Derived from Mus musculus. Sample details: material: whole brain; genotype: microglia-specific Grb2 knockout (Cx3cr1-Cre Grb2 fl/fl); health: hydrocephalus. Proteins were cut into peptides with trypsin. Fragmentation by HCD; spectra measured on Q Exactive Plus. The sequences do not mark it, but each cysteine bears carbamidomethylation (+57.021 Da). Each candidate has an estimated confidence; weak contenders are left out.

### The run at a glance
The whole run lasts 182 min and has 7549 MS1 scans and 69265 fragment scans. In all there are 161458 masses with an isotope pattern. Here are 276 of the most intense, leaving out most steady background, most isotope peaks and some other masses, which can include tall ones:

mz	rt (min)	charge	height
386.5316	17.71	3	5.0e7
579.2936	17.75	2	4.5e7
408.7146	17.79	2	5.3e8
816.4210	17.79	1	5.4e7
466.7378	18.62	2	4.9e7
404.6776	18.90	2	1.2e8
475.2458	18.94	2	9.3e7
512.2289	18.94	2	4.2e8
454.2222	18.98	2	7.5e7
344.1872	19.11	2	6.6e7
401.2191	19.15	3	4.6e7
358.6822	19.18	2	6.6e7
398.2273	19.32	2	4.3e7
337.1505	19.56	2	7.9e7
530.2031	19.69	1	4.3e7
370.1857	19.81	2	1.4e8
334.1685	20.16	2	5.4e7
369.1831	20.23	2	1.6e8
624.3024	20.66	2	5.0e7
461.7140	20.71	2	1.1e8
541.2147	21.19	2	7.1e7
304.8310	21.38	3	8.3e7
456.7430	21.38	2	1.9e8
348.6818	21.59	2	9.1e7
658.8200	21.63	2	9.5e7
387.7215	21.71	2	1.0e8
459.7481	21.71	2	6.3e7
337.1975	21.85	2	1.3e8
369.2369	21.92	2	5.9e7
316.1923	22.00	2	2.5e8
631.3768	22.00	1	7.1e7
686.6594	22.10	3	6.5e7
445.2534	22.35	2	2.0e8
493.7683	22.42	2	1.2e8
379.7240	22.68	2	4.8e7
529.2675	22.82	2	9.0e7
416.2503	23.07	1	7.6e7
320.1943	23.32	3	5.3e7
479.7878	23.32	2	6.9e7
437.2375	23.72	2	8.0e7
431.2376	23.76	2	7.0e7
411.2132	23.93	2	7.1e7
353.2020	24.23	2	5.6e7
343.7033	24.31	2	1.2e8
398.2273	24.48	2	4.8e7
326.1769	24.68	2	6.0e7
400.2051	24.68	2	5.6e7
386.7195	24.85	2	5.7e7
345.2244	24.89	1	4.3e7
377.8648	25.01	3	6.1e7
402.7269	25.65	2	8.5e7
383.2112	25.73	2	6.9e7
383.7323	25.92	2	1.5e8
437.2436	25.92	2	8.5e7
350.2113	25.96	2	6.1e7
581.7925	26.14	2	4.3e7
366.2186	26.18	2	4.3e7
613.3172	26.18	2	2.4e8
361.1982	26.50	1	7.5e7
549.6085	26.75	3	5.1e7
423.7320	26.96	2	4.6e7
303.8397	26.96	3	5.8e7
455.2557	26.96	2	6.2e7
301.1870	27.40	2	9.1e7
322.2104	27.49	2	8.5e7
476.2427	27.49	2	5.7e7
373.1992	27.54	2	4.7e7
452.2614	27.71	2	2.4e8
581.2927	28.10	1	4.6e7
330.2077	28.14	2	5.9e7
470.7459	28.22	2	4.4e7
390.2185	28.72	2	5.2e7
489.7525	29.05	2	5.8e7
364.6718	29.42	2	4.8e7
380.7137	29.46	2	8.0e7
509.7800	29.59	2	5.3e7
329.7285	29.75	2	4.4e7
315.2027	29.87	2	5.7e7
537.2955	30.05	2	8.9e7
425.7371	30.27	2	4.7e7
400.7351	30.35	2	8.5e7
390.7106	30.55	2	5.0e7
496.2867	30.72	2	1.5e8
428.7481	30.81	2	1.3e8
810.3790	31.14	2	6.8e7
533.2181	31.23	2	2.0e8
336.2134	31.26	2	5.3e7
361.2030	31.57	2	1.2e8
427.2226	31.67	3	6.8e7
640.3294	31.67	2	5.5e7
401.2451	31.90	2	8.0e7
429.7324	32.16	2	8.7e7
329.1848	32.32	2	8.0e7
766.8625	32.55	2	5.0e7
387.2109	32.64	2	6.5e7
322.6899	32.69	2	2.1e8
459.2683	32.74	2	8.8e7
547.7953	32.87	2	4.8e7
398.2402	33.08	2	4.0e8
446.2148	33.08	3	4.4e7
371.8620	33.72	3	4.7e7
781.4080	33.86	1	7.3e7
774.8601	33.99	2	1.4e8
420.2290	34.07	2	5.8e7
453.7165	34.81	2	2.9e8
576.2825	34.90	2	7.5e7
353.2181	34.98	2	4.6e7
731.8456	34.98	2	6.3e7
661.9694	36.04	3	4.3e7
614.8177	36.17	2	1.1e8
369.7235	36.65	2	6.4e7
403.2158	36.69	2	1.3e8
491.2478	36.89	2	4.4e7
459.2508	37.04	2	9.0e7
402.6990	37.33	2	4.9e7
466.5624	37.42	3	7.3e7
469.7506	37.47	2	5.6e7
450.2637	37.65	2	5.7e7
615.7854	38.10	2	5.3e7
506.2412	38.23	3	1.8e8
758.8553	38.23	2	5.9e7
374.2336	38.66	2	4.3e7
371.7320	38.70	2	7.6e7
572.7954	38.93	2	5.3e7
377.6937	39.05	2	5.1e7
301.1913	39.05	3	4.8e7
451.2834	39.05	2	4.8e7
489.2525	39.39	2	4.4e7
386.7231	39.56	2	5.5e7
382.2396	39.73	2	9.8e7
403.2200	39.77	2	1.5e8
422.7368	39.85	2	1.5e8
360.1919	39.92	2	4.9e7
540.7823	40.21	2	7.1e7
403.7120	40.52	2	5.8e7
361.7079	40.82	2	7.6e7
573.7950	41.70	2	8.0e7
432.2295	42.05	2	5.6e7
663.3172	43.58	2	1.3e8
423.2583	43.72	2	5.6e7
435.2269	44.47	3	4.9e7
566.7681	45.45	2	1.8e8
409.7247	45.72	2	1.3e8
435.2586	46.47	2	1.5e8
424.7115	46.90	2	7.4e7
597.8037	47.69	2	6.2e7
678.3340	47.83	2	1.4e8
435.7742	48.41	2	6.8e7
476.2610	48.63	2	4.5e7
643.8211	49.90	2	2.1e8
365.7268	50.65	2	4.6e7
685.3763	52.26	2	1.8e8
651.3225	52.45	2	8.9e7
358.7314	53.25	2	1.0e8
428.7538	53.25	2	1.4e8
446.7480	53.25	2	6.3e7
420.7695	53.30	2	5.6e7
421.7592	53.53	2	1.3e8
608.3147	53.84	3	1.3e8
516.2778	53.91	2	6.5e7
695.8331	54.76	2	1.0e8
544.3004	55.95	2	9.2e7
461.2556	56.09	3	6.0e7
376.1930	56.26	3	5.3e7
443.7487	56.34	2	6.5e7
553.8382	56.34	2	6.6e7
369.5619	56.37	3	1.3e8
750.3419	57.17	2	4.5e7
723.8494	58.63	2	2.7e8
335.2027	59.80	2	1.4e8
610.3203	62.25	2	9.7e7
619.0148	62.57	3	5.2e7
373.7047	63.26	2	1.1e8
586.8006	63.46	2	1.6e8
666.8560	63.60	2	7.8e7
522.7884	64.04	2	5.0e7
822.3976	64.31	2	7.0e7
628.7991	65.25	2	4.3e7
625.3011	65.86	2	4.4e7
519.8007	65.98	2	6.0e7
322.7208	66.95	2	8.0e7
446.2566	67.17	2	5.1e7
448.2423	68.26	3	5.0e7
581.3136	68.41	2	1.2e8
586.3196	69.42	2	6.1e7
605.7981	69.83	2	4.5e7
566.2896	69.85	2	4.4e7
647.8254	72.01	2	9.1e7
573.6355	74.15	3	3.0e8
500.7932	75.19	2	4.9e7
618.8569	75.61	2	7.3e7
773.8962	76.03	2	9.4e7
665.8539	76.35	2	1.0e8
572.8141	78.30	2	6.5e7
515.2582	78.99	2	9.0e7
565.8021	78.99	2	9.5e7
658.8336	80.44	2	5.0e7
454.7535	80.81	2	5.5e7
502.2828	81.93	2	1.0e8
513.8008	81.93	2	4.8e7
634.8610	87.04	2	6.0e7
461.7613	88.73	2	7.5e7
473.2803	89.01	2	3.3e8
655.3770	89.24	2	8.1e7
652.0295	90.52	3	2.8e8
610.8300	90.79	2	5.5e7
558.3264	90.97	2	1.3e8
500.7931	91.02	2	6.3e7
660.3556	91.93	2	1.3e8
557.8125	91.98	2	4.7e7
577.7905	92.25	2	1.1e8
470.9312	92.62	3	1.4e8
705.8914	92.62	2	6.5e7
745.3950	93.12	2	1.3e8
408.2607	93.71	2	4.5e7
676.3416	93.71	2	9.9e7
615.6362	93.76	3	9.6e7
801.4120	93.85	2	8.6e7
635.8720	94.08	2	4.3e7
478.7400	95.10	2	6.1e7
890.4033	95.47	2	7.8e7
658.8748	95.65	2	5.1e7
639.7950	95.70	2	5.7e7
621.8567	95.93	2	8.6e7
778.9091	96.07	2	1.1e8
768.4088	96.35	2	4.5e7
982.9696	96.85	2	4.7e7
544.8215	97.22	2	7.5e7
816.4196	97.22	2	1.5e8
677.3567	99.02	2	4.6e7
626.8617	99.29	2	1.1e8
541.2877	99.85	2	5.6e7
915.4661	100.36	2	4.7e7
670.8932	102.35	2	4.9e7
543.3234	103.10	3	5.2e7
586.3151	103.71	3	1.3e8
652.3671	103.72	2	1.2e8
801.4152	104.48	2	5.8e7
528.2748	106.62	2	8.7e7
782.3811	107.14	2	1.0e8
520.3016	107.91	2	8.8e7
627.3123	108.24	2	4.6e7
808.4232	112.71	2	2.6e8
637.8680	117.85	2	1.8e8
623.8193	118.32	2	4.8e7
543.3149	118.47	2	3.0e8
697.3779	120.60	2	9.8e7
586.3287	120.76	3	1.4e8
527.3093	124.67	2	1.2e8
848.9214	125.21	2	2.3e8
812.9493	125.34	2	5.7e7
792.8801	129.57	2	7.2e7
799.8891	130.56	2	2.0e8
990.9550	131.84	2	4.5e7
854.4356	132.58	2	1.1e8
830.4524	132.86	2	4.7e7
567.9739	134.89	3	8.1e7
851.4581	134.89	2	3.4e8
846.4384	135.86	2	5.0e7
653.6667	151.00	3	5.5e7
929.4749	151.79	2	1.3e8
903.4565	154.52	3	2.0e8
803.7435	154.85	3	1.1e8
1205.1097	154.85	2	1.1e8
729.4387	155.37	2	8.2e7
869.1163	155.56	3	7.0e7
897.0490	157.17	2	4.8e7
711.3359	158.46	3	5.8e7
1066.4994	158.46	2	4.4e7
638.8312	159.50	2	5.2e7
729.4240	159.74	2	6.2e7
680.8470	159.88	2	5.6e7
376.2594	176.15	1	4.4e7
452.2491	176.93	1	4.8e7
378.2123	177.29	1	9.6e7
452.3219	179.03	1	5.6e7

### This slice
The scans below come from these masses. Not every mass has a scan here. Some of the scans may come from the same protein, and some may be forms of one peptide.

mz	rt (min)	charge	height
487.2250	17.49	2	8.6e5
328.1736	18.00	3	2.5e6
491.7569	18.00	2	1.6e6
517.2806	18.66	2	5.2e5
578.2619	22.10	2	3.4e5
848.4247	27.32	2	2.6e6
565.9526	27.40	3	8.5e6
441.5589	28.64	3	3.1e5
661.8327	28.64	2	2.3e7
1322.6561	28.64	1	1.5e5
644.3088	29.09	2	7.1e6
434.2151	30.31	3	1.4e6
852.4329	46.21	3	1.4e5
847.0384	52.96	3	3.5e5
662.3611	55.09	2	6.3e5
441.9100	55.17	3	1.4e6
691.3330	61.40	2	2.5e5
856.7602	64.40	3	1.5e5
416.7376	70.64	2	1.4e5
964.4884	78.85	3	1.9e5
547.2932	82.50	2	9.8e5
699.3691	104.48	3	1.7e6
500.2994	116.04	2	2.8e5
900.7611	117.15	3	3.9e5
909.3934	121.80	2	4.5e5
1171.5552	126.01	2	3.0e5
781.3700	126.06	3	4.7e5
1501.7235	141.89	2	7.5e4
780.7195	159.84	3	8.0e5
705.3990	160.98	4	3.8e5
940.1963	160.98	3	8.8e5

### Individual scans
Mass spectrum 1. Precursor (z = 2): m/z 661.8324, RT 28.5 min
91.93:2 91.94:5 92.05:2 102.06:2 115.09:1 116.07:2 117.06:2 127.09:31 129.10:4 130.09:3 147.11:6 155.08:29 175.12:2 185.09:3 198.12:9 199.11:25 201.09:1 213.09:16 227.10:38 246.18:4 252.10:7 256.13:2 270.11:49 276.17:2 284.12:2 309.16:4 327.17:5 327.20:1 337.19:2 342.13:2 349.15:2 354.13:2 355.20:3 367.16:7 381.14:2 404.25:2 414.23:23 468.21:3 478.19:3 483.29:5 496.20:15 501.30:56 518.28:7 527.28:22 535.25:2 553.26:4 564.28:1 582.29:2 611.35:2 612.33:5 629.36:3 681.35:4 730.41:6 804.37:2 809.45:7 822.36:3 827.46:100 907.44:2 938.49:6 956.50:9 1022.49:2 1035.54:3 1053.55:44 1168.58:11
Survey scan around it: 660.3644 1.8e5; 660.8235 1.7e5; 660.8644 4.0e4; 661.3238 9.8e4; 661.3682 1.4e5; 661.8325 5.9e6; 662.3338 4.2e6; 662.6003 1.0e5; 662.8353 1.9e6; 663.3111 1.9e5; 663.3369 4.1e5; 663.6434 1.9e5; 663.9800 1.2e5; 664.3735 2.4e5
Possible identities:
  GPDPEPTQPGTVK, 0.99
From: Neural cell adhesion molecule 1 (Ncam1, P13595)
Peak annotations: y1 at 147.11 | y2 at 246.18 | y4 at 404.25 | y5 at 501.30 | y6 at 629.36 | y7 at 730.41 | y8 at 827.46 | y8^2 at 414.23 | y9 at 956.50 | y10 at 1053.55 | y10^2 at 527.28 | y11 at 1168.58 | b2 at 155.08 | b3 at 270.11 | b4 at 367.16 | b5 at 496.20 | b8 at 822.36 | y1-H2O at 129.10 | y1-NH3 at 130.09 | y5-H2O at 483.29 | y6-H2O at 611.35 | y6-NH3 at 612.33 | y8-H2O at 809.45 | y9-H2O at 938.49 | y10-H2O at 1035.54 | y10-H2O^2 at 518.28 | b3-H2O at 252.10 | b4-H2O at 349.15 | b5-H2O at 478.19 | a2 at 127.09 | a5 at 468.21 | internal PD-CO at 185.09 | internal PT at 199.11 | internal PD at 213.09 | internal PE at 227.10 | internal PGT at 256.13 | internal PTQ-H2O at 309.16 | internal PTQ at 327.17 | internal DPE at 342.13 | internal PGTV at 355.20 | internal PEPTQ at 553.26 | internal PTQPGT at 582.29 | imm(E) at 102.06

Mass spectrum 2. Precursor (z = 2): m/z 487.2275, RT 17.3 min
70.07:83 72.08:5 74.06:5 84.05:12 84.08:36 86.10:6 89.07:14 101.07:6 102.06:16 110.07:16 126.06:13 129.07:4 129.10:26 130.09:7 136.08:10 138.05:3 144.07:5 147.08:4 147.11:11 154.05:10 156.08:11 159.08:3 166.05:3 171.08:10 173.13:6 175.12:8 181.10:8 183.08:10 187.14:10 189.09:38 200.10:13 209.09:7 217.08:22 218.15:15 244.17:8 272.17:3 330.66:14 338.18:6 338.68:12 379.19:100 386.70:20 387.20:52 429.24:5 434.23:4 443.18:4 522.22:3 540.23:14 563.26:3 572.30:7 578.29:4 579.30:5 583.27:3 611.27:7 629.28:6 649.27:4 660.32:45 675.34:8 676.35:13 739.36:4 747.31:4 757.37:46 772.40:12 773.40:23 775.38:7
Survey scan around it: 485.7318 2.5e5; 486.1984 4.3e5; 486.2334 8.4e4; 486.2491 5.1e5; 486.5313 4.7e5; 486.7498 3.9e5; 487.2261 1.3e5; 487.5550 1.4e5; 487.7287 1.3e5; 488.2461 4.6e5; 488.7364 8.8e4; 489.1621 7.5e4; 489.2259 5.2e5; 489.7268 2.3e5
Possible identities:
  SEPPESEAK, 0.99
From: Neural cell adhesion molecule 1 (Ncam1, P13595)
Peak annotations: y1 at 147.11 | y2 at 218.15 | y4 at 434.23 | y5 at 563.26 | y6 at 660.32 | y6^2 at 330.66 | y7 at 757.37 | y7^2 at 379.19 | b2 at 217.08 | b5 at 540.23 | y1-H2O at 129.10 | y1-NH3 at 130.09 | y7-H2O at 739.36 | b5-H2O at 522.22 | a2 at 189.09 | internal PESE at 443.18 | internal PPESEA at 611.27 | imm(P) at 70.07 | imm(E-H2O) at 84.05 | imm(K-NH3) at 84.08 | imm(E) at 102.06

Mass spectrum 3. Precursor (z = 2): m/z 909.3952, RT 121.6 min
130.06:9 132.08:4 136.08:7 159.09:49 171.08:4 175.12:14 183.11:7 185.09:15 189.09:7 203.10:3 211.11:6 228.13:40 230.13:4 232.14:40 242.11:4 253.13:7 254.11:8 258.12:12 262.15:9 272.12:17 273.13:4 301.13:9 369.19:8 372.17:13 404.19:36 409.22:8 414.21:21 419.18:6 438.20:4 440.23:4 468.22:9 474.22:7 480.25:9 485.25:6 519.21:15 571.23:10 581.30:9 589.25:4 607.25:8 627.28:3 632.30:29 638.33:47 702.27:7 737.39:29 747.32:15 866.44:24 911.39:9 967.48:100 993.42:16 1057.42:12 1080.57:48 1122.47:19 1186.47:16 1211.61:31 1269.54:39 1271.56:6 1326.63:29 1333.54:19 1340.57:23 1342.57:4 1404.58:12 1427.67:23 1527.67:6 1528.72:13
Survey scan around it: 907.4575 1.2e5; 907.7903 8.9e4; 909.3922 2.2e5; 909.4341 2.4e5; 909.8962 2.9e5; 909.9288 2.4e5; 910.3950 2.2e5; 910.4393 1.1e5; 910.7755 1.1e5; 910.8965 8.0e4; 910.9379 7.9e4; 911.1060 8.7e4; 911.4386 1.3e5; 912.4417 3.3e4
Possible identities:
  LNWAFEM(+15.99)YDLDGDGR, 0.99
From: Hippocalcin-like protein 4 (Hpcal4, Q8BGZ1)
Peak annotations: y1 at 175.12 | y2 at 232.14 | y4 at 404.19 | y5 at 519.21 | y6 at 632.30 | y7 at 747.32 | y9 at 1057.42 | y11 at 1333.54 | y12 at 1404.58 | b2 at 228.13 | b3 at 414.21 | b4 at 485.25 | y9-CH4SO at 993.42 | y10-CH4SO at 1122.47 | y11-CH4SO at 1269.54 | y12-CH4SO at 1340.57 | b2-NH3 at 211.11 | b4-NH3 at 468.22 | internal NWA at 372.17 | imm(Y) at 136.08 | imm(W) at 159.09
Likely co-fragmented peptide: STTTTDMITEVGTAFSR [z=2] - b2 at 189.09 | y2 at 262.15 | y3 at 409.22 | y4 at 480.25 | y5 at 581.30 | b6 at 607.25 | y6 at 638.33 | y7 at 737.39 | y8 at 866.44 | y9 at 967.48 | y10 at 1080.57 | y11 at 1211.61 | y12 at 1326.63 | y14 at 1528.72

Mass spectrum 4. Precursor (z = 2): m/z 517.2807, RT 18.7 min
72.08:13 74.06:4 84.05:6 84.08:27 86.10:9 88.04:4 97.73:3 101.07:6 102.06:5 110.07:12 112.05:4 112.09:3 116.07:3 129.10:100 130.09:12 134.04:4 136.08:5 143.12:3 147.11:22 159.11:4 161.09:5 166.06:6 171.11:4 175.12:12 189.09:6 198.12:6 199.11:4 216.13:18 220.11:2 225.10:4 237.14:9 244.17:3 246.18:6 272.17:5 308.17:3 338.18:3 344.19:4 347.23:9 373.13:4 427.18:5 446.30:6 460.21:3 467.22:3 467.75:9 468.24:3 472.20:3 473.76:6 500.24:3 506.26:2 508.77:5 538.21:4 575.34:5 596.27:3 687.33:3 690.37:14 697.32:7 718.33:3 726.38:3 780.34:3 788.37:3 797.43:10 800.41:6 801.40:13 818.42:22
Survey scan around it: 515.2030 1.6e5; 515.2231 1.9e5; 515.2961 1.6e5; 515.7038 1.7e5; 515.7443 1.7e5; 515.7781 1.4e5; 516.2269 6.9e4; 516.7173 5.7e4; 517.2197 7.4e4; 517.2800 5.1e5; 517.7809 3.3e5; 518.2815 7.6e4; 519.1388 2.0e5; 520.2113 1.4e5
Possible identities:
  SKQDEVTVK, 0.99
From: Monocarboxylate transporter 2 (Slc16a7, O70451)
Peak annotations: y1 at 147.11 | y2 at 246.18 | y3 at 347.23 | y4 at 446.30 | y5 at 575.34 | y6 at 690.37 | y7 at 818.42 | y8^2 at 473.76 | b2 at 216.13 | b3 at 344.19 | b6 at 687.33 | b7 at 788.37 | y1-H2O at 129.10 | y1-NH3 at 130.09 | y7-H2O at 800.41 | y7-NH3 at 801.40 | b2-H2O at 198.12 | b2-NH3 at 199.11 | prec-NH3^2 at 508.77 | internal QDE at 373.13 | internal QDEV at 472.20 | imm(V) at 72.08 | imm(T) at 74.06 | imm(E-H2O) at 84.05 | imm(K-NH3) at 84.08 | imm(D) at 88.04 | imm(Q) at 101.07 | imm(E) at 102.06

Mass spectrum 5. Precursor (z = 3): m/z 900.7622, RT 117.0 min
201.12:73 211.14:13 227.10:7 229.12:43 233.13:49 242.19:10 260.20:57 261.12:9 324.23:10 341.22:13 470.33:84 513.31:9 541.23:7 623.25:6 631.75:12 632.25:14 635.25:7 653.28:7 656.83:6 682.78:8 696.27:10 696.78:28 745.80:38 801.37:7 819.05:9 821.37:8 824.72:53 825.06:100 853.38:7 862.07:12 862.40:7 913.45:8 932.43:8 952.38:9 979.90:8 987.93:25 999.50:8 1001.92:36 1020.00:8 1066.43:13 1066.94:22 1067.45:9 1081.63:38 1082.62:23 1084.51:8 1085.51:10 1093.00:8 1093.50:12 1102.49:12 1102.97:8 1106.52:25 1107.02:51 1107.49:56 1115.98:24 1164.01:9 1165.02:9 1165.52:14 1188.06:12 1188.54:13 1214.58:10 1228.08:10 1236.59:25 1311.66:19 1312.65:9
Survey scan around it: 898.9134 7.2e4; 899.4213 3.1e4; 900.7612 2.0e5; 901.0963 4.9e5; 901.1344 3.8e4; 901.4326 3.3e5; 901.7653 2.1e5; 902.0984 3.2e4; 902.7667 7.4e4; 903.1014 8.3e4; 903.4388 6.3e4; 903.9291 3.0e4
Possible identities:
  VEPYSSTAQVQFDEPEATGGVPILK and a calcium ion in place of two protons (+37.947 Da), position not fixed by the fragments, 0.40
From: Neural cell adhesion molecule 1 (Ncam1, P13595), if the peptide is right
Peak annotations: y2 at 260.20 | y4 at 470.33 | y11 at 1081.63 | y21^2 at 1106.52 | y22^2 at 1188.06 | y23^2 at 1236.59 | y23^3 at 824.72 | b2 at 229.12 | y2-H2O at 242.19 | y23-NH3^2 at 1228.08 | a2 at 201.12 | internal PIL at 324.23 | y23^3 isotope at 825.06 | y21^2 isotope at 1107.02

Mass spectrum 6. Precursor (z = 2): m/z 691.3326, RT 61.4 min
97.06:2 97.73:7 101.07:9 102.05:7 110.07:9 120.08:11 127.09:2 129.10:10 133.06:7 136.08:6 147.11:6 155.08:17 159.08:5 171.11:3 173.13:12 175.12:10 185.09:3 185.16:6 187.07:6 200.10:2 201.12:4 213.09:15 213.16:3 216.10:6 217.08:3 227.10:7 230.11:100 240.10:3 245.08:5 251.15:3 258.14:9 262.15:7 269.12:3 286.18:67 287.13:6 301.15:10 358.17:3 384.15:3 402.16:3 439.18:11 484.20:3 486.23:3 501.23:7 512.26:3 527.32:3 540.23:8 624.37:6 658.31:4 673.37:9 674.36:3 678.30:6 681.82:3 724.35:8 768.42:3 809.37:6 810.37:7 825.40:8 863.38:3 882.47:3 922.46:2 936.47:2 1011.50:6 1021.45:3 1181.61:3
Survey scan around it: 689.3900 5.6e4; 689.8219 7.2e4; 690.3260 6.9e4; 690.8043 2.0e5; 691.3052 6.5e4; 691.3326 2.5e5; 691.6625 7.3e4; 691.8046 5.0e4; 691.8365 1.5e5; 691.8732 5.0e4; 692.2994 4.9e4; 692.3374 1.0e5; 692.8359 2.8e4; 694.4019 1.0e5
Possible identities:
  ASQAQATPDPEPGL, 0.99
From: Golgi reassembly-stacking protein 1 (Gorasp1, Q91X51)
Peak annotations: y3 at 286.18 | y7 at 724.35 | y8 at 825.40 | b2 at 159.08 | b3 at 287.13 | b4 at 358.17 | b5 at 486.23 | b7 at 658.31 | y2-H2O at 171.11 | b3-H2O at 269.12 | b6-NH3 at 540.23 | internal QAT at 301.15 | internal PDPE at 439.18 | imm(Q) at 101.07 | imm(E) at 102.05

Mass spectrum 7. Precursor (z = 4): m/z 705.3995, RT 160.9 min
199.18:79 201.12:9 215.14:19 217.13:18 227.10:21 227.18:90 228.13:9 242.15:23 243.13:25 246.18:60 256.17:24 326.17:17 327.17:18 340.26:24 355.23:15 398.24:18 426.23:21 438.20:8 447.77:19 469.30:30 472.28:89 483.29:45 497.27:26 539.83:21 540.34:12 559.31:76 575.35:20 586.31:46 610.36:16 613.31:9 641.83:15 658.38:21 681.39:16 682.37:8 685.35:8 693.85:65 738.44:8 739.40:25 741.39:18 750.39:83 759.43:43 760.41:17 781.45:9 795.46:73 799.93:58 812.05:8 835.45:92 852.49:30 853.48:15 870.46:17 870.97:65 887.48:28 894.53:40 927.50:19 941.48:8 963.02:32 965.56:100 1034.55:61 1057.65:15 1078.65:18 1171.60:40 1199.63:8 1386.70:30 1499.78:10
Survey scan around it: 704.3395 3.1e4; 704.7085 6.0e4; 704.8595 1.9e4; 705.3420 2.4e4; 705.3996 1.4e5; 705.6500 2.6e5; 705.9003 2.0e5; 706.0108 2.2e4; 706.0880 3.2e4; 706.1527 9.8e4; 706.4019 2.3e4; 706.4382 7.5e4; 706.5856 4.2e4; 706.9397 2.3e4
Possible identities:
  LLIEPTAGVALAAVLSQHFQTVSPEVK, 0.99
From: Serine racemase (Srr, Q9QZX7)
Peak annotations: y2 at 246.18 | y4 at 472.28 | y5 at 559.31 | y6 at 658.38 | y7 at 759.43 | y8 at 887.48 | y9 at 1034.55 | y10 at 1171.60 | y10^2 at 586.31 | y12 at 1386.70 | y12^2 at 693.85 | y13 at 1499.78 | y13^2 at 750.39 | y14^2 at 799.93 | y15^2 at 835.45 | y16^2 at 870.97 | y17^2 at 927.50 | y18^2 at 963.02 | b2 at 227.18 | b3 at 340.26 | b4 at 469.30 | b7 at 738.44 | b8 at 795.46 | b9 at 894.53 | b10 at 965.56 | b11 at 1078.65 | y8-NH3 at 870.46 | y11-NH3^2 at 641.83 | y13-H2O^2 at 741.39 | a2 at 199.18 | internal LS at 201.12 | internal IE-CO at 215.14 | internal EP at 227.10 | internal AGV at 228.13 | internal AAV at 242.15 | internal IE at 243.13 | internal ALA at 256.17 | internal PEV at 326.17 | internal PTAG at 327.17 | internal VALA at 355.23 | internal PTAGV at 426.23 | internal PTAGVA at 497.27

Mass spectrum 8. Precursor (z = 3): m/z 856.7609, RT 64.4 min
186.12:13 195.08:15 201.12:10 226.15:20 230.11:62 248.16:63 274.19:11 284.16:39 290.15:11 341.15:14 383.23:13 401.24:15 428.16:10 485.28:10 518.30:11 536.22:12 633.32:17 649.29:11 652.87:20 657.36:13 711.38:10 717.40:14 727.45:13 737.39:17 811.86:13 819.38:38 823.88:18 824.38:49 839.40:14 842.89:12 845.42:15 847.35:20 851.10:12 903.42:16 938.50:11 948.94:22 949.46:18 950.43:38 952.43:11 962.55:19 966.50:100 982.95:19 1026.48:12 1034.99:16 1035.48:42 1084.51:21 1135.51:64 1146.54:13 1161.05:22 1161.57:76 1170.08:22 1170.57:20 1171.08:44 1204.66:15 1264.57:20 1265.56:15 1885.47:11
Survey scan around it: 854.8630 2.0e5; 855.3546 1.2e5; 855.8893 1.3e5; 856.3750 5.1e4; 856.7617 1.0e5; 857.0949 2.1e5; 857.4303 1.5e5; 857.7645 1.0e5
Possible identities:
  TQPVREPSAPKLEGQMGEDGNSIK, 0.90
From: Neural cell adhesion molecule 1 (Ncam1, P13595)
Peak annotations: y5 at 518.30 | y6 at 633.32 | y8 at 819.38 | y9 at 950.43 | y11 at 1135.51 | y12 at 1264.57 | y22^2 at 1170.08 | b2 at 230.11 | b6 at 711.38 | b9 at 966.50 | b12^2 at 652.87 | b13^2 at 717.40 | y22-NH3^2 at 1161.57 | b9-NH3 at 949.46 | b14-NH3^2 at 737.39 | b22-NH3^2 at 1146.54 | internal SI at 201.12 | internal PK at 226.15

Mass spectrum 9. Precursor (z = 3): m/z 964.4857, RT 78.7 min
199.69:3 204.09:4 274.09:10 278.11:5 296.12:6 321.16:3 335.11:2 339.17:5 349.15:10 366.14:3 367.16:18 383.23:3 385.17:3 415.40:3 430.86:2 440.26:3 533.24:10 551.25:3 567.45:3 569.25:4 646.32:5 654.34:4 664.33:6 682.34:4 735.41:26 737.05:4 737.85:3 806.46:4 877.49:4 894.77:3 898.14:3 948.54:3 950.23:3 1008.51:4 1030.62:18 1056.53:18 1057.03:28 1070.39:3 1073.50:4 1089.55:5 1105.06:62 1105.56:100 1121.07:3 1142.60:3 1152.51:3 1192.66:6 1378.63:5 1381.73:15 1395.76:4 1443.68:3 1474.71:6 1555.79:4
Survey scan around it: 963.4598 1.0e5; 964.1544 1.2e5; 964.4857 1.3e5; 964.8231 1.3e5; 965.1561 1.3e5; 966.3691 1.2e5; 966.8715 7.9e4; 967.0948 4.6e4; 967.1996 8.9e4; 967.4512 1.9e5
Possible identities:
  EPSAPSIPPPAYQSSPAAGHAAAPPTPAPR with an M+1 precursor, 0.70
  EPSAPSIPPPAYQ(+0.98)SSPAAGHAAAPPTPAPR, 0.15
The 1 Da shift has two readings: isotope or deamidation.
From: Programmed cell death 6-interacting protein (Pdcd6ip, Q9WU78)
Peak annotations (best match): y4 at 440.26 | y7 at 735.41 | y8 at 806.46 | y9 at 877.49 | y10 at 948.54 | y12 at 1142.60 | y15 at 1381.73 | y17 at 1555.79 | y22^2 at 1056.53 | y23^2 at 1105.06 | b4 at 385.17 | b6 at 569.25 | b7 at 682.34 | b3-H2O at 296.12 | b4-H2O at 367.16 | b6-H2O at 551.25 | b7-H2O at 664.33 | y22^2 isotope at 1057.03 | y23^2 isotope at 1105.56

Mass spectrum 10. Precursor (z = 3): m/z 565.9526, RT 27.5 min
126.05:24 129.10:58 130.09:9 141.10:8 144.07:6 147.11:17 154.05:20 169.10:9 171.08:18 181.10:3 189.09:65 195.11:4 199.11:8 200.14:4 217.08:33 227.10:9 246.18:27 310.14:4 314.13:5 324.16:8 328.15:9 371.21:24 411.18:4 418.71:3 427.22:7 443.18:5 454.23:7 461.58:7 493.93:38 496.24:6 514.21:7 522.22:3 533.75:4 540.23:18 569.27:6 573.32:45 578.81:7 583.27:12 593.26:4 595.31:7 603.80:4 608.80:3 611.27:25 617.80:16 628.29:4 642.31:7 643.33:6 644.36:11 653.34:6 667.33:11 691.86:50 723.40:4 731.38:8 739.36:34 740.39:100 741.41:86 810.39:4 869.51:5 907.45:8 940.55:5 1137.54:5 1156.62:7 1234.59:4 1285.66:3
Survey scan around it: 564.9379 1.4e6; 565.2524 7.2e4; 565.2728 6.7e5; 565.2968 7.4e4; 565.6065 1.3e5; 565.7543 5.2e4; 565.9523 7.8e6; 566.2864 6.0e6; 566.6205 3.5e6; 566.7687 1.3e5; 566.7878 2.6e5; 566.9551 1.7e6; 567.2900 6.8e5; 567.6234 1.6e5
Relative to scan 2, this peptide measures about 722.40 Da heavier. Recurring here: that scan's b2, b5 and y1. Moved by the same mass, divided by the ion's charge: that scan's y4 to 1156.62 (y11 here), y5 to 1285.66 (y12 here), y6^2 to 691.86 (y13^2 here), y7^2 to 740.39 (y14^2 here).
Possible identities:
  SEPPESEAKPAPTEVK, 0.99
From: Neural cell adhesion molecule 1 (Ncam1, P13595)
Peak annotations: y1 at 147.11 | y2 at 246.18 | y5 at 573.32 | y6 at 644.36 | y7 at 741.41 | y7^2 at 371.21 | y8 at 869.51 | y11 at 1156.62 | y11^2 at 578.81 | y12 at 1285.66 | y13^2 at 691.86 | y13^3 at 461.58 | y14^2 at 740.39 | y14^3 at 493.93 | b2 at 217.08 | b3 at 314.13 | b4 at 411.18 | b5 at 540.23 | y1-H2O at 129.10 | y1-NH3 at 130.09 | y7-H2O at 723.40 | y14-H2O^2 at 731.38 | b5-H2O at 522.22 | a2 at 189.09 | internal PA-CO at 141.10 | internal PA at 169.10 | internal PT-H2O at 181.10 | internal PP at 195.11 | internal PT at 199.11 | internal AK at 200.14 | internal EP at 227.10 | internal PTE-H2O at 310.14 | internal EPP at 324.16 | internal PTE at 328.15 | internal PTEV at 427.22 | internal PESE at 443.18 | internal PESEA at 514.21 | internal PAPTEV at 595.31 | internal PPESEA at 611.27 | internal PESEAK at 642.31

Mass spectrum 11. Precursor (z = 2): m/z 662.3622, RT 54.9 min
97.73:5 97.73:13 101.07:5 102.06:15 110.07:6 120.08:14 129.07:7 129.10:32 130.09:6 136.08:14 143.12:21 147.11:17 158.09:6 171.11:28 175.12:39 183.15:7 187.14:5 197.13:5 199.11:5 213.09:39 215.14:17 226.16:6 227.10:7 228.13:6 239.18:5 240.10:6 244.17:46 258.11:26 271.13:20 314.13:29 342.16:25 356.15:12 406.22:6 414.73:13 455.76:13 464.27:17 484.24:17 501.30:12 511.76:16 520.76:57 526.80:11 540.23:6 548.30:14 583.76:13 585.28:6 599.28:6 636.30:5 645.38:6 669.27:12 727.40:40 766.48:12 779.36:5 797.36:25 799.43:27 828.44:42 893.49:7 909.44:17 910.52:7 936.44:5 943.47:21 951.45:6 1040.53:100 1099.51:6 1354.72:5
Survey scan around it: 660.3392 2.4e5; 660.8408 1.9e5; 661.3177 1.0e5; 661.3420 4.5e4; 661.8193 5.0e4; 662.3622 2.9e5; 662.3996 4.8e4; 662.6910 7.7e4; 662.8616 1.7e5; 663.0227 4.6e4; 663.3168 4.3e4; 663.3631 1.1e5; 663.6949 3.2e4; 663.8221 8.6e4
Possible identities:
  GLIPDTPEEKPK, 0.99
From: Serine racemase (Srr, Q9QZX7)
Peak annotations: y1 at 147.11 | y2 at 244.17 | y4 at 501.30 | y6 at 727.40 | y7 at 828.44 | y7^2 at 414.73 | y8 at 943.47 | y9 at 1040.53 | y9^2 at 520.76 | b2 at 171.11 | y1-H2O at 129.10 | y1-NH3 at 130.09 | y2-H2O at 226.16 | y9-H2O^2 at 511.76 | a2 at 143.12 | internal TP at 199.11 | internal PD at 213.09 | internal PE at 227.10 | internal PDT at 314.13 | internal PEE at 356.15 | internal PEEK at 484.24 | internal PDTPE at 540.23 | internal PDTPEE at 669.27 | imm(E) at 102.06

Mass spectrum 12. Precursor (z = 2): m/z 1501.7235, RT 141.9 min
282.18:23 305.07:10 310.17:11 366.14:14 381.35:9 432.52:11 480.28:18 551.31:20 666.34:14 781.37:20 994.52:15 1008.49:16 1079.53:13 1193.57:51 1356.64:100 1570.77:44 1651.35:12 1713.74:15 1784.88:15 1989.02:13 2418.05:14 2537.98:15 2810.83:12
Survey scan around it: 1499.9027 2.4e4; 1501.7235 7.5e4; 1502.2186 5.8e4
Possible identities:
  ISVVWNDDDSSTLTIYNANIDDAGIYK, 0.90
From: Neural cell adhesion molecule 1 (Ncam1, P13595)
Peak annotations: y2 at 310.17 | y4 at 480.28 | y5 at 551.31 | y6 at 666.34 | y7 at 781.37 | y9 at 1008.49 | y10 at 1079.53 | y11 at 1193.57 | y12 at 1356.64 | y14 at 1570.77 | y16 at 1784.88 | y22 at 2418.05 | b3-H2O at 282.18

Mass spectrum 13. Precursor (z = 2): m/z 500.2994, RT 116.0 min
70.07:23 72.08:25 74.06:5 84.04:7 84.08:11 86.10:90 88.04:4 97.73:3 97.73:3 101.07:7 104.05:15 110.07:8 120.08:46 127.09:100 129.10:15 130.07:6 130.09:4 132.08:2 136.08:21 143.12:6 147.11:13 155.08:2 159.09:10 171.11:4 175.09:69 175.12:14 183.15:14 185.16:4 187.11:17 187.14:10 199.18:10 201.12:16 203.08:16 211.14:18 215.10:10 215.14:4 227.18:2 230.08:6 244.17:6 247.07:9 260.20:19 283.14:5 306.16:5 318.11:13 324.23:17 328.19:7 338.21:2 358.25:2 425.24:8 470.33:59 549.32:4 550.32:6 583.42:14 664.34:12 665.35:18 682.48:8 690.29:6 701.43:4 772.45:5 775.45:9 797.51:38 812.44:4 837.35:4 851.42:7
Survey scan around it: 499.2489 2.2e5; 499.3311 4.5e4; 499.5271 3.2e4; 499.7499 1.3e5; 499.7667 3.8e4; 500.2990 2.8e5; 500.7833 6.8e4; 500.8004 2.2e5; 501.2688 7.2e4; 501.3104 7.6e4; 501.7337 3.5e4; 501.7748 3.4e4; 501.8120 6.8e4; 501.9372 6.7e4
Possible identities:
  AMDVLPILK, 0.99
From: Triple functional domain protein (Trio, Q0KL02)
Peak annotations: y1 at 147.11 | y2 at 260.20 | y4 at 470.33 | y5 at 583.42 | y6 at 682.48 | y7 at 797.51 | b2 at 203.08 | b3 at 318.11 | y1-H2O at 129.10 | y1-NH3 at 130.09 | a2 at 175.09 | internal LP-CO at 183.15 | internal DV-CO at 187.11 | internal IL-CO at 199.18 | internal LP at 211.14 | internal DV at 215.10 | internal IL at 227.18 | internal MD at 247.07 | internal LPI at 324.23 | internal DVL at 328.19 | internal DVLP at 425.24 | imm(P) at 70.07 | imm(V) at 72.08 | imm(K-NH3) at 84.08 | imm(L/I) at 86.10 | imm(D) at 88.04 | imm(M) at 104.05

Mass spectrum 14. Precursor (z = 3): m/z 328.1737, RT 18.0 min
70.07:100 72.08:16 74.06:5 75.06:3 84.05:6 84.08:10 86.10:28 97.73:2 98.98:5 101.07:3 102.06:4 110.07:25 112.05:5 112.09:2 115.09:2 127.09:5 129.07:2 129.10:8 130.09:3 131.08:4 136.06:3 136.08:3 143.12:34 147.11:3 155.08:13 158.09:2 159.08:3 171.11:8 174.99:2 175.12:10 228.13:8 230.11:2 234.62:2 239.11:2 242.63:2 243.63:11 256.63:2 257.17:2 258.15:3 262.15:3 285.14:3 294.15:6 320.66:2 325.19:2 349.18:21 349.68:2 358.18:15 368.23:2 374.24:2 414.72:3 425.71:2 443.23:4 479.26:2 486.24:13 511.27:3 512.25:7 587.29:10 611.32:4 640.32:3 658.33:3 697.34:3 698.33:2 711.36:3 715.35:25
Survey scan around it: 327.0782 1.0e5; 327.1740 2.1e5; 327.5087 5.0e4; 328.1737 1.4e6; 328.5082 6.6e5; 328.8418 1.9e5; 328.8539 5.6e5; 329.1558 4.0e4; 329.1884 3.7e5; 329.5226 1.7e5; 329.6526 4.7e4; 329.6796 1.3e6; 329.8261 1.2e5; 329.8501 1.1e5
Possible identities:
  PGIGATHSSR, 0.90
  LSAAEAQHR, 0.05
More than one sequence is compatible with the scan.
From: Small ribosomal subunit protein uS19 (Rps15, P62843)
Peak annotations (best match): y1 at 175.12 | y2 at 262.15 | y3 at 349.18 | y4 at 486.24 | y4^2 at 243.63 | y5 at 587.29 | y5^2 at 294.15 | y6 at 658.33 | y7 at 715.35 | y7^2 at 358.18 | y8^2 at 414.72 | y9^2 at 443.23 | b2 at 155.08 | b4 at 325.19 | y1-NH3 at 158.09 | y4-H2O^2 at 234.62 | y5-H2O^2 at 285.14 | y6-H2O at 640.32 | y6-H2O^2 at 320.66 | y7-H2O at 697.34 | b6-H2O at 479.26 | a2 at 127.09 | internal GA-CO at 101.07 | internal GA at 129.07 | internal GI-CO at 143.12 | internal GI at 171.11 | internal GIG at 228.13 | internal GAT at 230.11 | internal TH at 239.11 | imm(P) at 70.07 | imm(T) at 74.06 | imm(L/I) at 86.10 | imm(H) at 110.07 | imm(R-NH3) at 112.09

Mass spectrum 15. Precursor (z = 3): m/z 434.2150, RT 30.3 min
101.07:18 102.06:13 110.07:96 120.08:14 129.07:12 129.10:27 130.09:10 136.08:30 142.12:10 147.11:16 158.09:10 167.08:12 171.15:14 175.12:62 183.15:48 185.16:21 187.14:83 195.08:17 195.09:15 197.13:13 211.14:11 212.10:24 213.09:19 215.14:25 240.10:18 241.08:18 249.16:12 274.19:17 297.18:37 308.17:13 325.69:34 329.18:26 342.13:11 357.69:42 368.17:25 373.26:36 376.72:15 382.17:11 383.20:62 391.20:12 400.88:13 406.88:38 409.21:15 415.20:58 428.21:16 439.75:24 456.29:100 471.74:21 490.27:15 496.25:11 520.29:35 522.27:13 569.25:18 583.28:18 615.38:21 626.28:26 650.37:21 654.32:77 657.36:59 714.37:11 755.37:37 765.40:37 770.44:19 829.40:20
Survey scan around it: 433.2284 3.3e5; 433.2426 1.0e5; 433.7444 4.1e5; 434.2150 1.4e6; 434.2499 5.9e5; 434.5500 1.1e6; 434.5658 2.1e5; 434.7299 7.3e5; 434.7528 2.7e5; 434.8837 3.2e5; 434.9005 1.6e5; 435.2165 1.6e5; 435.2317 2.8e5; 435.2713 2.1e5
Possible identities:
  QETLDGHM(+15.99)VVR, 0.99
From: a variant or close relative of Neural cell adhesion molecule 1 (Ncam1, P13595)
Peak annotations: y1 at 175.12 | y2 at 274.19 | y3 at 373.26 | y4 at 520.29 | y5 at 657.36 | y5^2 at 329.18 | y6 at 714.37 | y6^2 at 357.69 | y7 at 829.40 | y7^2 at 415.20 | y8^2 at 471.74 | y9^2 at 522.27 | y1-NH3 at 158.09 | y4-CH4SO at 456.29 | y5-CH4SO^2 at 297.18 | y6-CH4SO at 650.37 | y6-CH4SO^2 at 325.69 | y7-CH4SO at 765.40 | y7-CH4SO^2 at 383.20 | y8-CH4SO^2 at 439.75 | y9-CH4SO^2 at 490.27 | b2-H2O at 240.10 | b2-NH3 at 241.08 | b3-NH3 at 342.13 | b5-H2O at 569.25 | b6-H2O at 626.28 | b7-H2O^2 at 382.17 | a1 at 101.07 | prec-H2O^3 at 428.21 | imm(E) at 102.06 | imm(H) at 110.07

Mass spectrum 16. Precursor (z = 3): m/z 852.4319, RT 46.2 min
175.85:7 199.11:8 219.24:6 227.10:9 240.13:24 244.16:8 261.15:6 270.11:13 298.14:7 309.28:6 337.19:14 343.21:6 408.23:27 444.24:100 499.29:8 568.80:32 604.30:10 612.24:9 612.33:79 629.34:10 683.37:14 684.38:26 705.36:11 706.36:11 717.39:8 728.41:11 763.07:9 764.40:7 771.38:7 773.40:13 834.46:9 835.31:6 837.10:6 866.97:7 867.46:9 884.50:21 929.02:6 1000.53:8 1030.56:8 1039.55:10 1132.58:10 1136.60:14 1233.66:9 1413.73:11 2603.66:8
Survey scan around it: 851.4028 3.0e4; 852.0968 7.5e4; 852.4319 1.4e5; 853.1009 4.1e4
Possible identities:
  GPDPEPTQPGTVKNPPEAATAPASPK with an M+1 precursor, 0.60
From: Neural cell adhesion molecule 1 (Ncam1, P13595), if the peptide is right
Peak annotations: y2 at 244.16 | y5 at 499.29 | y11 at 1039.55 | y12 at 1136.60 | y12^2 at 568.80 | y18^2 at 866.97 | b3 at 270.11

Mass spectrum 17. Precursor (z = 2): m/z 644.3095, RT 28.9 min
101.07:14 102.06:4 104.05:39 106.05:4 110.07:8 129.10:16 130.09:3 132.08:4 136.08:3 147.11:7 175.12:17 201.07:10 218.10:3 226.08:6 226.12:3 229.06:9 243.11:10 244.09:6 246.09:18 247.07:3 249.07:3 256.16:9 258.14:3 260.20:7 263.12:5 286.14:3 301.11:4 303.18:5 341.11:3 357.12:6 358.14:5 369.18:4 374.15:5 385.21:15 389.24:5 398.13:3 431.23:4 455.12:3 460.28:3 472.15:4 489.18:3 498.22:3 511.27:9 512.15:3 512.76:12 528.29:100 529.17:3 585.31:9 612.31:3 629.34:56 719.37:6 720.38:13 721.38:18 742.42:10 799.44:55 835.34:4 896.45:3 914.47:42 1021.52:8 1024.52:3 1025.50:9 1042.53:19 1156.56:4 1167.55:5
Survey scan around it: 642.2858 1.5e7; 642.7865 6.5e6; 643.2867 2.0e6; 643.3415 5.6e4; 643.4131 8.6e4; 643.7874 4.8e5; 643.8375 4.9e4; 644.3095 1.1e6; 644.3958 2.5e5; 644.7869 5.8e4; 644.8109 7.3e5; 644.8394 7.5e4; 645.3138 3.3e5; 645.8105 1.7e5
Possible identities:
  MNQDGLTPQQR, 0.99
From: Hippocalcin-like protein 4 (Hpcal4, Q8BGZ1)
Peak annotations: y1 at 175.12 | y2 at 303.18 | y3 at 431.23 | y4 at 528.29 | y5 at 629.34 | y6 at 742.42 | y7 at 799.44 | y8 at 914.47 | y9 at 1042.53 | y10 at 1156.56 | b2 at 246.09 | b3 at 374.15 | b4 at 489.18 | y4-NH3 at 511.27 | y5-NH3 at 612.31 | y8-H2O at 896.45 | y9-H2O at 1024.52 | y9-NH3 at 1025.50 | y9-H2O^2 at 512.76 | b2-NH3 at 229.06 | b3-NH3 at 357.12 | b4-NH3 at 472.15 | b5-NH3 at 529.17 | a2 at 218.10 | internal PQ at 226.12 | internal NQ at 243.11 | internal QD at 244.09 | internal QDG at 301.11 | internal NQD at 358.14 | imm(Q) at 101.07 | imm(M) at 104.05

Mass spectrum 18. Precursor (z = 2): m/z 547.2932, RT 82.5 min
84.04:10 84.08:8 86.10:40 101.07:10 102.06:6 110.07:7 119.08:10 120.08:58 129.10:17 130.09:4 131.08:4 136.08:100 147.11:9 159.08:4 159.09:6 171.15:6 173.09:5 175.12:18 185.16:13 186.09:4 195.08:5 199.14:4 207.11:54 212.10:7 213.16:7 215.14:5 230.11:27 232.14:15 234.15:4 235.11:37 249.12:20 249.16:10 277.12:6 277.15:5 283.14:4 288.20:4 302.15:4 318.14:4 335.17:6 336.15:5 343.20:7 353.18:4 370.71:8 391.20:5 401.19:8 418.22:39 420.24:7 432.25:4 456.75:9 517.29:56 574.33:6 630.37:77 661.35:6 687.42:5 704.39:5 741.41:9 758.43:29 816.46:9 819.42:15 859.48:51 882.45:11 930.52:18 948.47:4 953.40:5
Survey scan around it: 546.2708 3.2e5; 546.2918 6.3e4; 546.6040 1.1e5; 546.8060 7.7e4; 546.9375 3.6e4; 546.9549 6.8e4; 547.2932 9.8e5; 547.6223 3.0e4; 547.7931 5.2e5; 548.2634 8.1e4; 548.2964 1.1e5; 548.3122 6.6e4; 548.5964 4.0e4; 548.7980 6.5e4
Possible identities:
  YATQLVWGR, 0.99
From: Serine racemase (Srr, Q9QZX7)
Peak annotations: y1 at 175.12 | y2 at 232.14 | y3 at 418.22 | y4 at 517.29 | y5 at 630.37 | y6 at 758.43 | y7 at 859.48 | y8 at 930.52 | b2 at 235.11 | b3 at 336.15 | y3-NH3 at 401.19 | y6-NH3 at 741.41 | y8-H2O^2 at 456.75 | b3-H2O at 318.14 | a2 at 207.11 | internal AT at 173.09 | internal LV-CO at 185.16 | internal TQ-H2O at 212.10 | internal LV at 213.16 | internal TQ at 230.11 | internal TQL at 343.20 | imm(Q-NH3) at 84.04 | imm(L/I) at 86.10 | imm(Q) at 101.07 | imm(Y) at 136.08 | imm(W) at 159.09

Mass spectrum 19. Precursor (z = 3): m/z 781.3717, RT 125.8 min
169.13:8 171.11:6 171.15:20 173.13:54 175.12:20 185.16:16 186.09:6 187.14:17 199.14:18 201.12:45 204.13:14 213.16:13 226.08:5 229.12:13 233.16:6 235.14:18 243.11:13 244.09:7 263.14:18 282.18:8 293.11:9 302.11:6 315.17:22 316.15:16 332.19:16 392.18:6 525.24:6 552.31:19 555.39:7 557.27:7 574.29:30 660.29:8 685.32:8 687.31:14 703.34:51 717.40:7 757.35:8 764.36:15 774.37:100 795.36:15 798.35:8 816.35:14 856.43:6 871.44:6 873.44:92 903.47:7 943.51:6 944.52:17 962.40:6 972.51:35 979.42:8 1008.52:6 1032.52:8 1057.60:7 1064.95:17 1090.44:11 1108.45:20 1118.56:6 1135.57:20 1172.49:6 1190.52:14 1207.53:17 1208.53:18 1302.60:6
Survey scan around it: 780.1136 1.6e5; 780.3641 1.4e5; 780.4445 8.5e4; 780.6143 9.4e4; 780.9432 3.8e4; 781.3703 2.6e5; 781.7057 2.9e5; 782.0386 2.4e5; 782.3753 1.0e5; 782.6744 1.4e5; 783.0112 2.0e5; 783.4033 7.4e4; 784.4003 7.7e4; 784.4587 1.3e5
Possible identities:
  SLDWNAEYEVYVVAENQQGK, 0.99
From: Neural cell adhesion molecule 1 (Ncam1, P13595)
Peak annotations: y2 at 204.13 | y3 at 332.19 | y5 at 574.29 | y6 at 703.34 | y7 at 774.37 | y8 at 873.44 | y9 at 972.51 | y10 at 1135.57 | b2 at 201.12 | b3 at 316.15 | b6 at 687.31 | b7 at 816.35 | b8 at 979.42 | b9 at 1108.45 | b10 at 1207.53 | y3-NH3 at 315.17 | y5-NH3 at 557.27 | y7-NH3 at 757.35 | y8-NH3 at 856.43 | y10-NH3 at 1118.56 | b8-NH3 at 962.40 | b9-H2O at 1090.44 | a2 at 173.13 | internal VA at 171.11 | internal VV-CO at 171.15 | internal NA at 186.09 | internal VV at 199.14 | internal EN-H2O at 226.08 | internal LD at 229.12 | internal VY-CO at 235.14 | internal NQ at 243.11 | internal EN at 244.09 | internal VY at 263.14 | internal EY at 293.11 | internal DW at 302.11 | internal YEV at 392.18 | b10 isotope at 1208.53

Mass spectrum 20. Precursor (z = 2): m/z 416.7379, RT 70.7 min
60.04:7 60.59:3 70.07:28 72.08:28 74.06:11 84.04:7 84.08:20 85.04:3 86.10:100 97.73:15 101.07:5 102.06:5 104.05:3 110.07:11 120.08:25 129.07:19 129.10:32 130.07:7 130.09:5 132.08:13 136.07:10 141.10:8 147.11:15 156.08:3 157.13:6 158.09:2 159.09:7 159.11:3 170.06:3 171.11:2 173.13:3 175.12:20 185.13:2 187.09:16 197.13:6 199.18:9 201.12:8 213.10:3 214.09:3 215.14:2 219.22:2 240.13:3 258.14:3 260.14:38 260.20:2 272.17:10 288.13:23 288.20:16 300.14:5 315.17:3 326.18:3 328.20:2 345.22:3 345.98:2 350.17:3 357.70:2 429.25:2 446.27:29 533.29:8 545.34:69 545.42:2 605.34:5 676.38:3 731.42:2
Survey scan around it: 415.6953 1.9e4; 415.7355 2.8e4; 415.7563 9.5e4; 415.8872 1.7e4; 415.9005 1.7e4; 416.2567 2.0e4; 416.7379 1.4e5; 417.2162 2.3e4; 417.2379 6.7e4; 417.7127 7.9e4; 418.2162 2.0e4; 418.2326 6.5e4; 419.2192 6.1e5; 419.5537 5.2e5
Possible identities:
  TWVTGLR, 0.99
From: 1-phosphatidylinositol 4,5-bisphosphate phosphodiesterase eta-2 (Plch2, A2AP18)
Peak annotations: y1 at 175.12 | y2 at 288.20 | y3 at 345.22 | y4 at 446.27 | y5 at 545.34 | y6 at 731.42 | b2 at 288.13 | y1-NH3 at 158.09 | y3-NH3 at 328.20 | y4-NH3 at 429.25 | y6-NH3^2 at 357.70 | a1 at 74.06 | a2 at 260.14 | internal GL at 171.11 | internal VT-CO at 173.13 | internal VT at 201.12 | internal VTG-H2O at 240.13 | internal VTG at 258.14 | imm(V) at 72.08 | imm(L/I) at 86.10 | imm(W) at 159.09

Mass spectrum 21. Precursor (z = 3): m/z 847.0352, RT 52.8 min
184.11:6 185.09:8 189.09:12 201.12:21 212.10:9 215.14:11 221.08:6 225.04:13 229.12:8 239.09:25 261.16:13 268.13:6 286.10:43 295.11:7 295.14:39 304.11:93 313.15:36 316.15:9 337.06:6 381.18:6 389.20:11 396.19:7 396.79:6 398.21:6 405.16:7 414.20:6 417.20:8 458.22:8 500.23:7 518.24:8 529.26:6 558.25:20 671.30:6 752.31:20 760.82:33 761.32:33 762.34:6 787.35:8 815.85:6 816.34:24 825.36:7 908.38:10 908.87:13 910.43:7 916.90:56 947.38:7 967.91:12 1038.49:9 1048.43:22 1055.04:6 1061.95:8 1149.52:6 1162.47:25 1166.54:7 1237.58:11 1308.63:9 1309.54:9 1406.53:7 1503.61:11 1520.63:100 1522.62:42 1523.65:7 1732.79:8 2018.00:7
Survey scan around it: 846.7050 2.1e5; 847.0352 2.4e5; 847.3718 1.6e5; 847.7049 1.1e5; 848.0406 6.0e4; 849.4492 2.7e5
Possible identities:
  TSDLTSTPSQPNFNTCTQCHNK with an M+1 precursor, 0.65
  TSDLTSTPSQ(+0.98)PNFNTCTQCHNK, 0.10
The 1 Da shift has two readings: isotope or deamidation.
From: Protein bassoon (Bsn, O88737), if the peptide is right
Peak annotations (best match): y2 at 261.16 | y3 at 398.21 | y4 at 558.25 | y6 at 787.35 | y7 at 947.38 | y8 at 1048.43 | y9 at 1162.47 | y10 at 1309.54 | y12 at 1520.63 | y12^2 at 760.82 | y15^2 at 916.90 | b2 at 189.09 | b3 at 304.11 | b4 at 417.20 | b5 at 518.24 | y12-NH3 at 1503.61 | y12-NH3^2 at 752.31 | y13-H2O^2 at 815.85 | y13-NH3^2 at 816.34 | y15-NH3^2 at 908.38 | b3-H2O at 286.10 | b5-H2O at 500.23 | a4 at 389.20 | internal PN-CO at 184.11 | internal PS at 185.09 | internal DL-CO at 201.12 | internal PN at 212.10 | internal LT at 215.14 | internal DL at 229.12 | internal PSQ-H2O at 295.14 | internal PSQ at 313.15 | internal SDL at 316.15 | internal TPSQ at 414.20 | y12^2 isotope at 761.32 | y15-NH3^2 isotope at 908.87

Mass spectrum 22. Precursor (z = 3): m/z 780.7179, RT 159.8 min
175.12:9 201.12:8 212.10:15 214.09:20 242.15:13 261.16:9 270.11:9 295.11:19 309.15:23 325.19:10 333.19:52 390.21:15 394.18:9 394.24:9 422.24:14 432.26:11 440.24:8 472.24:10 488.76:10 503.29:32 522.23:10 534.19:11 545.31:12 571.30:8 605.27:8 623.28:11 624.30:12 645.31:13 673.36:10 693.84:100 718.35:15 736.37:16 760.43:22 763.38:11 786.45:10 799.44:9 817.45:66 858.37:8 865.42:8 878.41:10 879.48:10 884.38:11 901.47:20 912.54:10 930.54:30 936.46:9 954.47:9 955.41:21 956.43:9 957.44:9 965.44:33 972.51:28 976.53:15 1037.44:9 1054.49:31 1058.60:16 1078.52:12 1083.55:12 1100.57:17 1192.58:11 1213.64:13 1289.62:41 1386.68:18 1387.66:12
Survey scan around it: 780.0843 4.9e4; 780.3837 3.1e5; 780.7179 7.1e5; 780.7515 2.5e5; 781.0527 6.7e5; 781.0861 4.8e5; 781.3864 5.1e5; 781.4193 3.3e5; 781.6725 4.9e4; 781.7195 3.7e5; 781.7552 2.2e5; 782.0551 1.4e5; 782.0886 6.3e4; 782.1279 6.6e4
Possible identities:
  FM(+15.99)VQTIFAPPNISDMEAVWK, 0.99
From: Vesicle-associated membrane protein-associated protein A (Vapa, Q9WV55)
Peak annotations: y2 at 333.19 | y3 at 432.26 | y4 at 503.29 | y6 at 763.38 | y7 at 878.41 | y8 at 965.44 | y9 at 1078.52 | y10 at 1192.58 | y11 at 1289.62 | y11^2 at 645.31 | y12 at 1386.68 | y12^2 at 693.84 | b2 at 295.11 | b3 at 394.18 | b4 at 522.23 | b5 at 623.28 | b6 at 736.37 | b8 at 954.47 | b5-H2O at 605.27 | b6-H2O at 718.35 | b7-H2O at 865.42 | b8-H2O at 936.46 | internal IS at 201.12 | internal PN at 212.10 | internal PPN at 309.15 | internal PNI at 325.19 | internal PPNISD at 624.30
Likely co-fragmented peptide: ASELAVSEVAGLLQADLQNGLNK [z=3] - y2 at 261.16 | b5 at 472.24 | y5 at 545.31 | b6 at 571.30 | y6 at 673.36 | y8 at 901.47 | y9 at 972.51 | y10 at 1100.57

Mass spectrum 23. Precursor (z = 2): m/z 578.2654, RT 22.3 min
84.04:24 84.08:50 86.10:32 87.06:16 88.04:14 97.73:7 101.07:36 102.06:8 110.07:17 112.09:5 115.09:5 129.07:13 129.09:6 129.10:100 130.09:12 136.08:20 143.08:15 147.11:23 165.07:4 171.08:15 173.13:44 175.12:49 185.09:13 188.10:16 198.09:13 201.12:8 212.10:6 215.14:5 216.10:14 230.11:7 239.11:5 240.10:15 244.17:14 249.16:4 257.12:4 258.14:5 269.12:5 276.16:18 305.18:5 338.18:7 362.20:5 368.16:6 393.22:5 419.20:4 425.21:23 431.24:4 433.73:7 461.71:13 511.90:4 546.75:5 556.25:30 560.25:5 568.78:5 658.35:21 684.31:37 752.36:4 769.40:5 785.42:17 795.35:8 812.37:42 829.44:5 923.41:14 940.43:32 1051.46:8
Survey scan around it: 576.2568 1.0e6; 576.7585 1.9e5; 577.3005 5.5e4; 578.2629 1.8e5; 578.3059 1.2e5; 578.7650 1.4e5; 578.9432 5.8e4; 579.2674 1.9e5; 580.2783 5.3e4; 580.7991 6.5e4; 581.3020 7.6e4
Possible identities:
  NTQQQMSYR, 0.99
From: BRISC complex subunit Abraxas 2 (Abraxas2, Q3TCJ1)
Peak annotations: y1 at 175.12 | y2 at 338.18 | y3 at 425.21 | y4 at 556.25 | y5 at 684.31 | y6 at 812.37 | y7 at 940.43 | b2 at 216.10 | y6-NH3 at 795.35 | y7-NH3 at 923.41 | y7-H2O^2 at 461.71 | b2-H2O at 198.09 | a1 at 87.06 | a2 at 188.10 | imm(Q-NH3) at 84.04 | imm(Q) at 101.07 | imm(R-NH3) at 112.09 | imm(Y) at 136.08

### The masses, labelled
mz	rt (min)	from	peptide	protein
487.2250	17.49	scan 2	SEPPESEAK	Ncam1
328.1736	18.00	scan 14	PGIGATHSSR	Rps15
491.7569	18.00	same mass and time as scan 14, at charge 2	PGIGATHSSR	Rps15
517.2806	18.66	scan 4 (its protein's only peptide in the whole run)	SKQDEVTVK	Slc16a7 (rests on one peptide)
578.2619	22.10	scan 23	NTQQQMSYR	Abraxas2
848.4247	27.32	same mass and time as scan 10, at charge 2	SEPPESEAKPAPTEVK	Ncam1
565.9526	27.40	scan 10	SEPPESEAKPAPTEVK	Ncam1
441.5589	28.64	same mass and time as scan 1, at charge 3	GPDPEPTQPGTVK	Ncam1
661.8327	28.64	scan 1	GPDPEPTQPGTVK	Ncam1
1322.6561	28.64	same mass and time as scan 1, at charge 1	GPDPEPTQPGTVK	Ncam1
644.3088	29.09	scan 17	MNQDGLTPQQR	Hpcal4
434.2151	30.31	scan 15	QETLDGHM(+15.99)VVR	a variant or close relative of Ncam1
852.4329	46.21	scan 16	GPDPEPTQPGTVKNPPEAATAPASPK with an M+1 precursor (uncertain)	Ncam1, if the peptide is right
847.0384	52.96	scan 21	TSDLTSTPSQPNFNTCTQCHNK with an M+1 precursor (uncertain)	Bsn, if the peptide is right
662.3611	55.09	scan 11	GLIPDTPEEKPK	Srr
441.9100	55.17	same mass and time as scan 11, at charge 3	GLIPDTPEEKPK	Srr
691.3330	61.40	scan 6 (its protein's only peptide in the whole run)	ASQAQATPDPEPGL	Gorasp1 (rests on one peptide)
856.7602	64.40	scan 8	TQPVREPSAPKLEGQMGEDGNSIK	Ncam1
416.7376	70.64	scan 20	TWVTGLR	Plch2
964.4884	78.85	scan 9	EPSAPSIPPPAYQSSPAAGHAAAPPTPAPR with an M+1 precursor (uncertain)	Pdcd6ip
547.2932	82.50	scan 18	YATQLVWGR	Srr
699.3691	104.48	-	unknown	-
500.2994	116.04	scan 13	AMDVLPILK	Trio
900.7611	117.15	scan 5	VEPYSSTAQVQFDEPEATGGVPILK + a calcium ion in place of two protons (+37.947 Da) (site open) (only a guess)	Ncam1, if the peptide is right
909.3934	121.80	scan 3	LNWAFEM(+15.99)YDLDGDGR	Hpcal4
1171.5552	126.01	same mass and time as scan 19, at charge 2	SLDWNAEYEVYVVAENQQGK	Ncam1
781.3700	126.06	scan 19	SLDWNAEYEVYVVAENQQGK	Ncam1
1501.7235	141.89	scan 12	ISVVWNDDDSSTLTIYNANIDDAGIYK	Ncam1
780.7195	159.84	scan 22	FM(+15.99)VQTIFAPPNISDMEAVWK	Vapa
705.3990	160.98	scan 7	LLIEPTAGVALAAVLSQHFQTVSPEVK	Srr
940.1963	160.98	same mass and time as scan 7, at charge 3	LLIEPTAGVALAAVLSQHFQTVSPEVK	Srr

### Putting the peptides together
- Scans 1, 2, 8, 10, 12, 15 and 19: 7 peptides of Neural cell adhesion molecule 1 (Ncam1, P13595) or of its close relatives. Scans 5 and 16 may belong here too.
- Scans 3 and 17: 2 peptides of Hippocalcin-like protein 4 (Hpcal4, Q8BGZ1). These scans cover residues 101-115 and 140-150 of its 191 residues.
- Scans 7, 11 and 18: 3 peptides of Serine racemase (Srr, Q9QZX7). These scans cover residues 66-77, 269-277 and 280-306 of its 339 residues.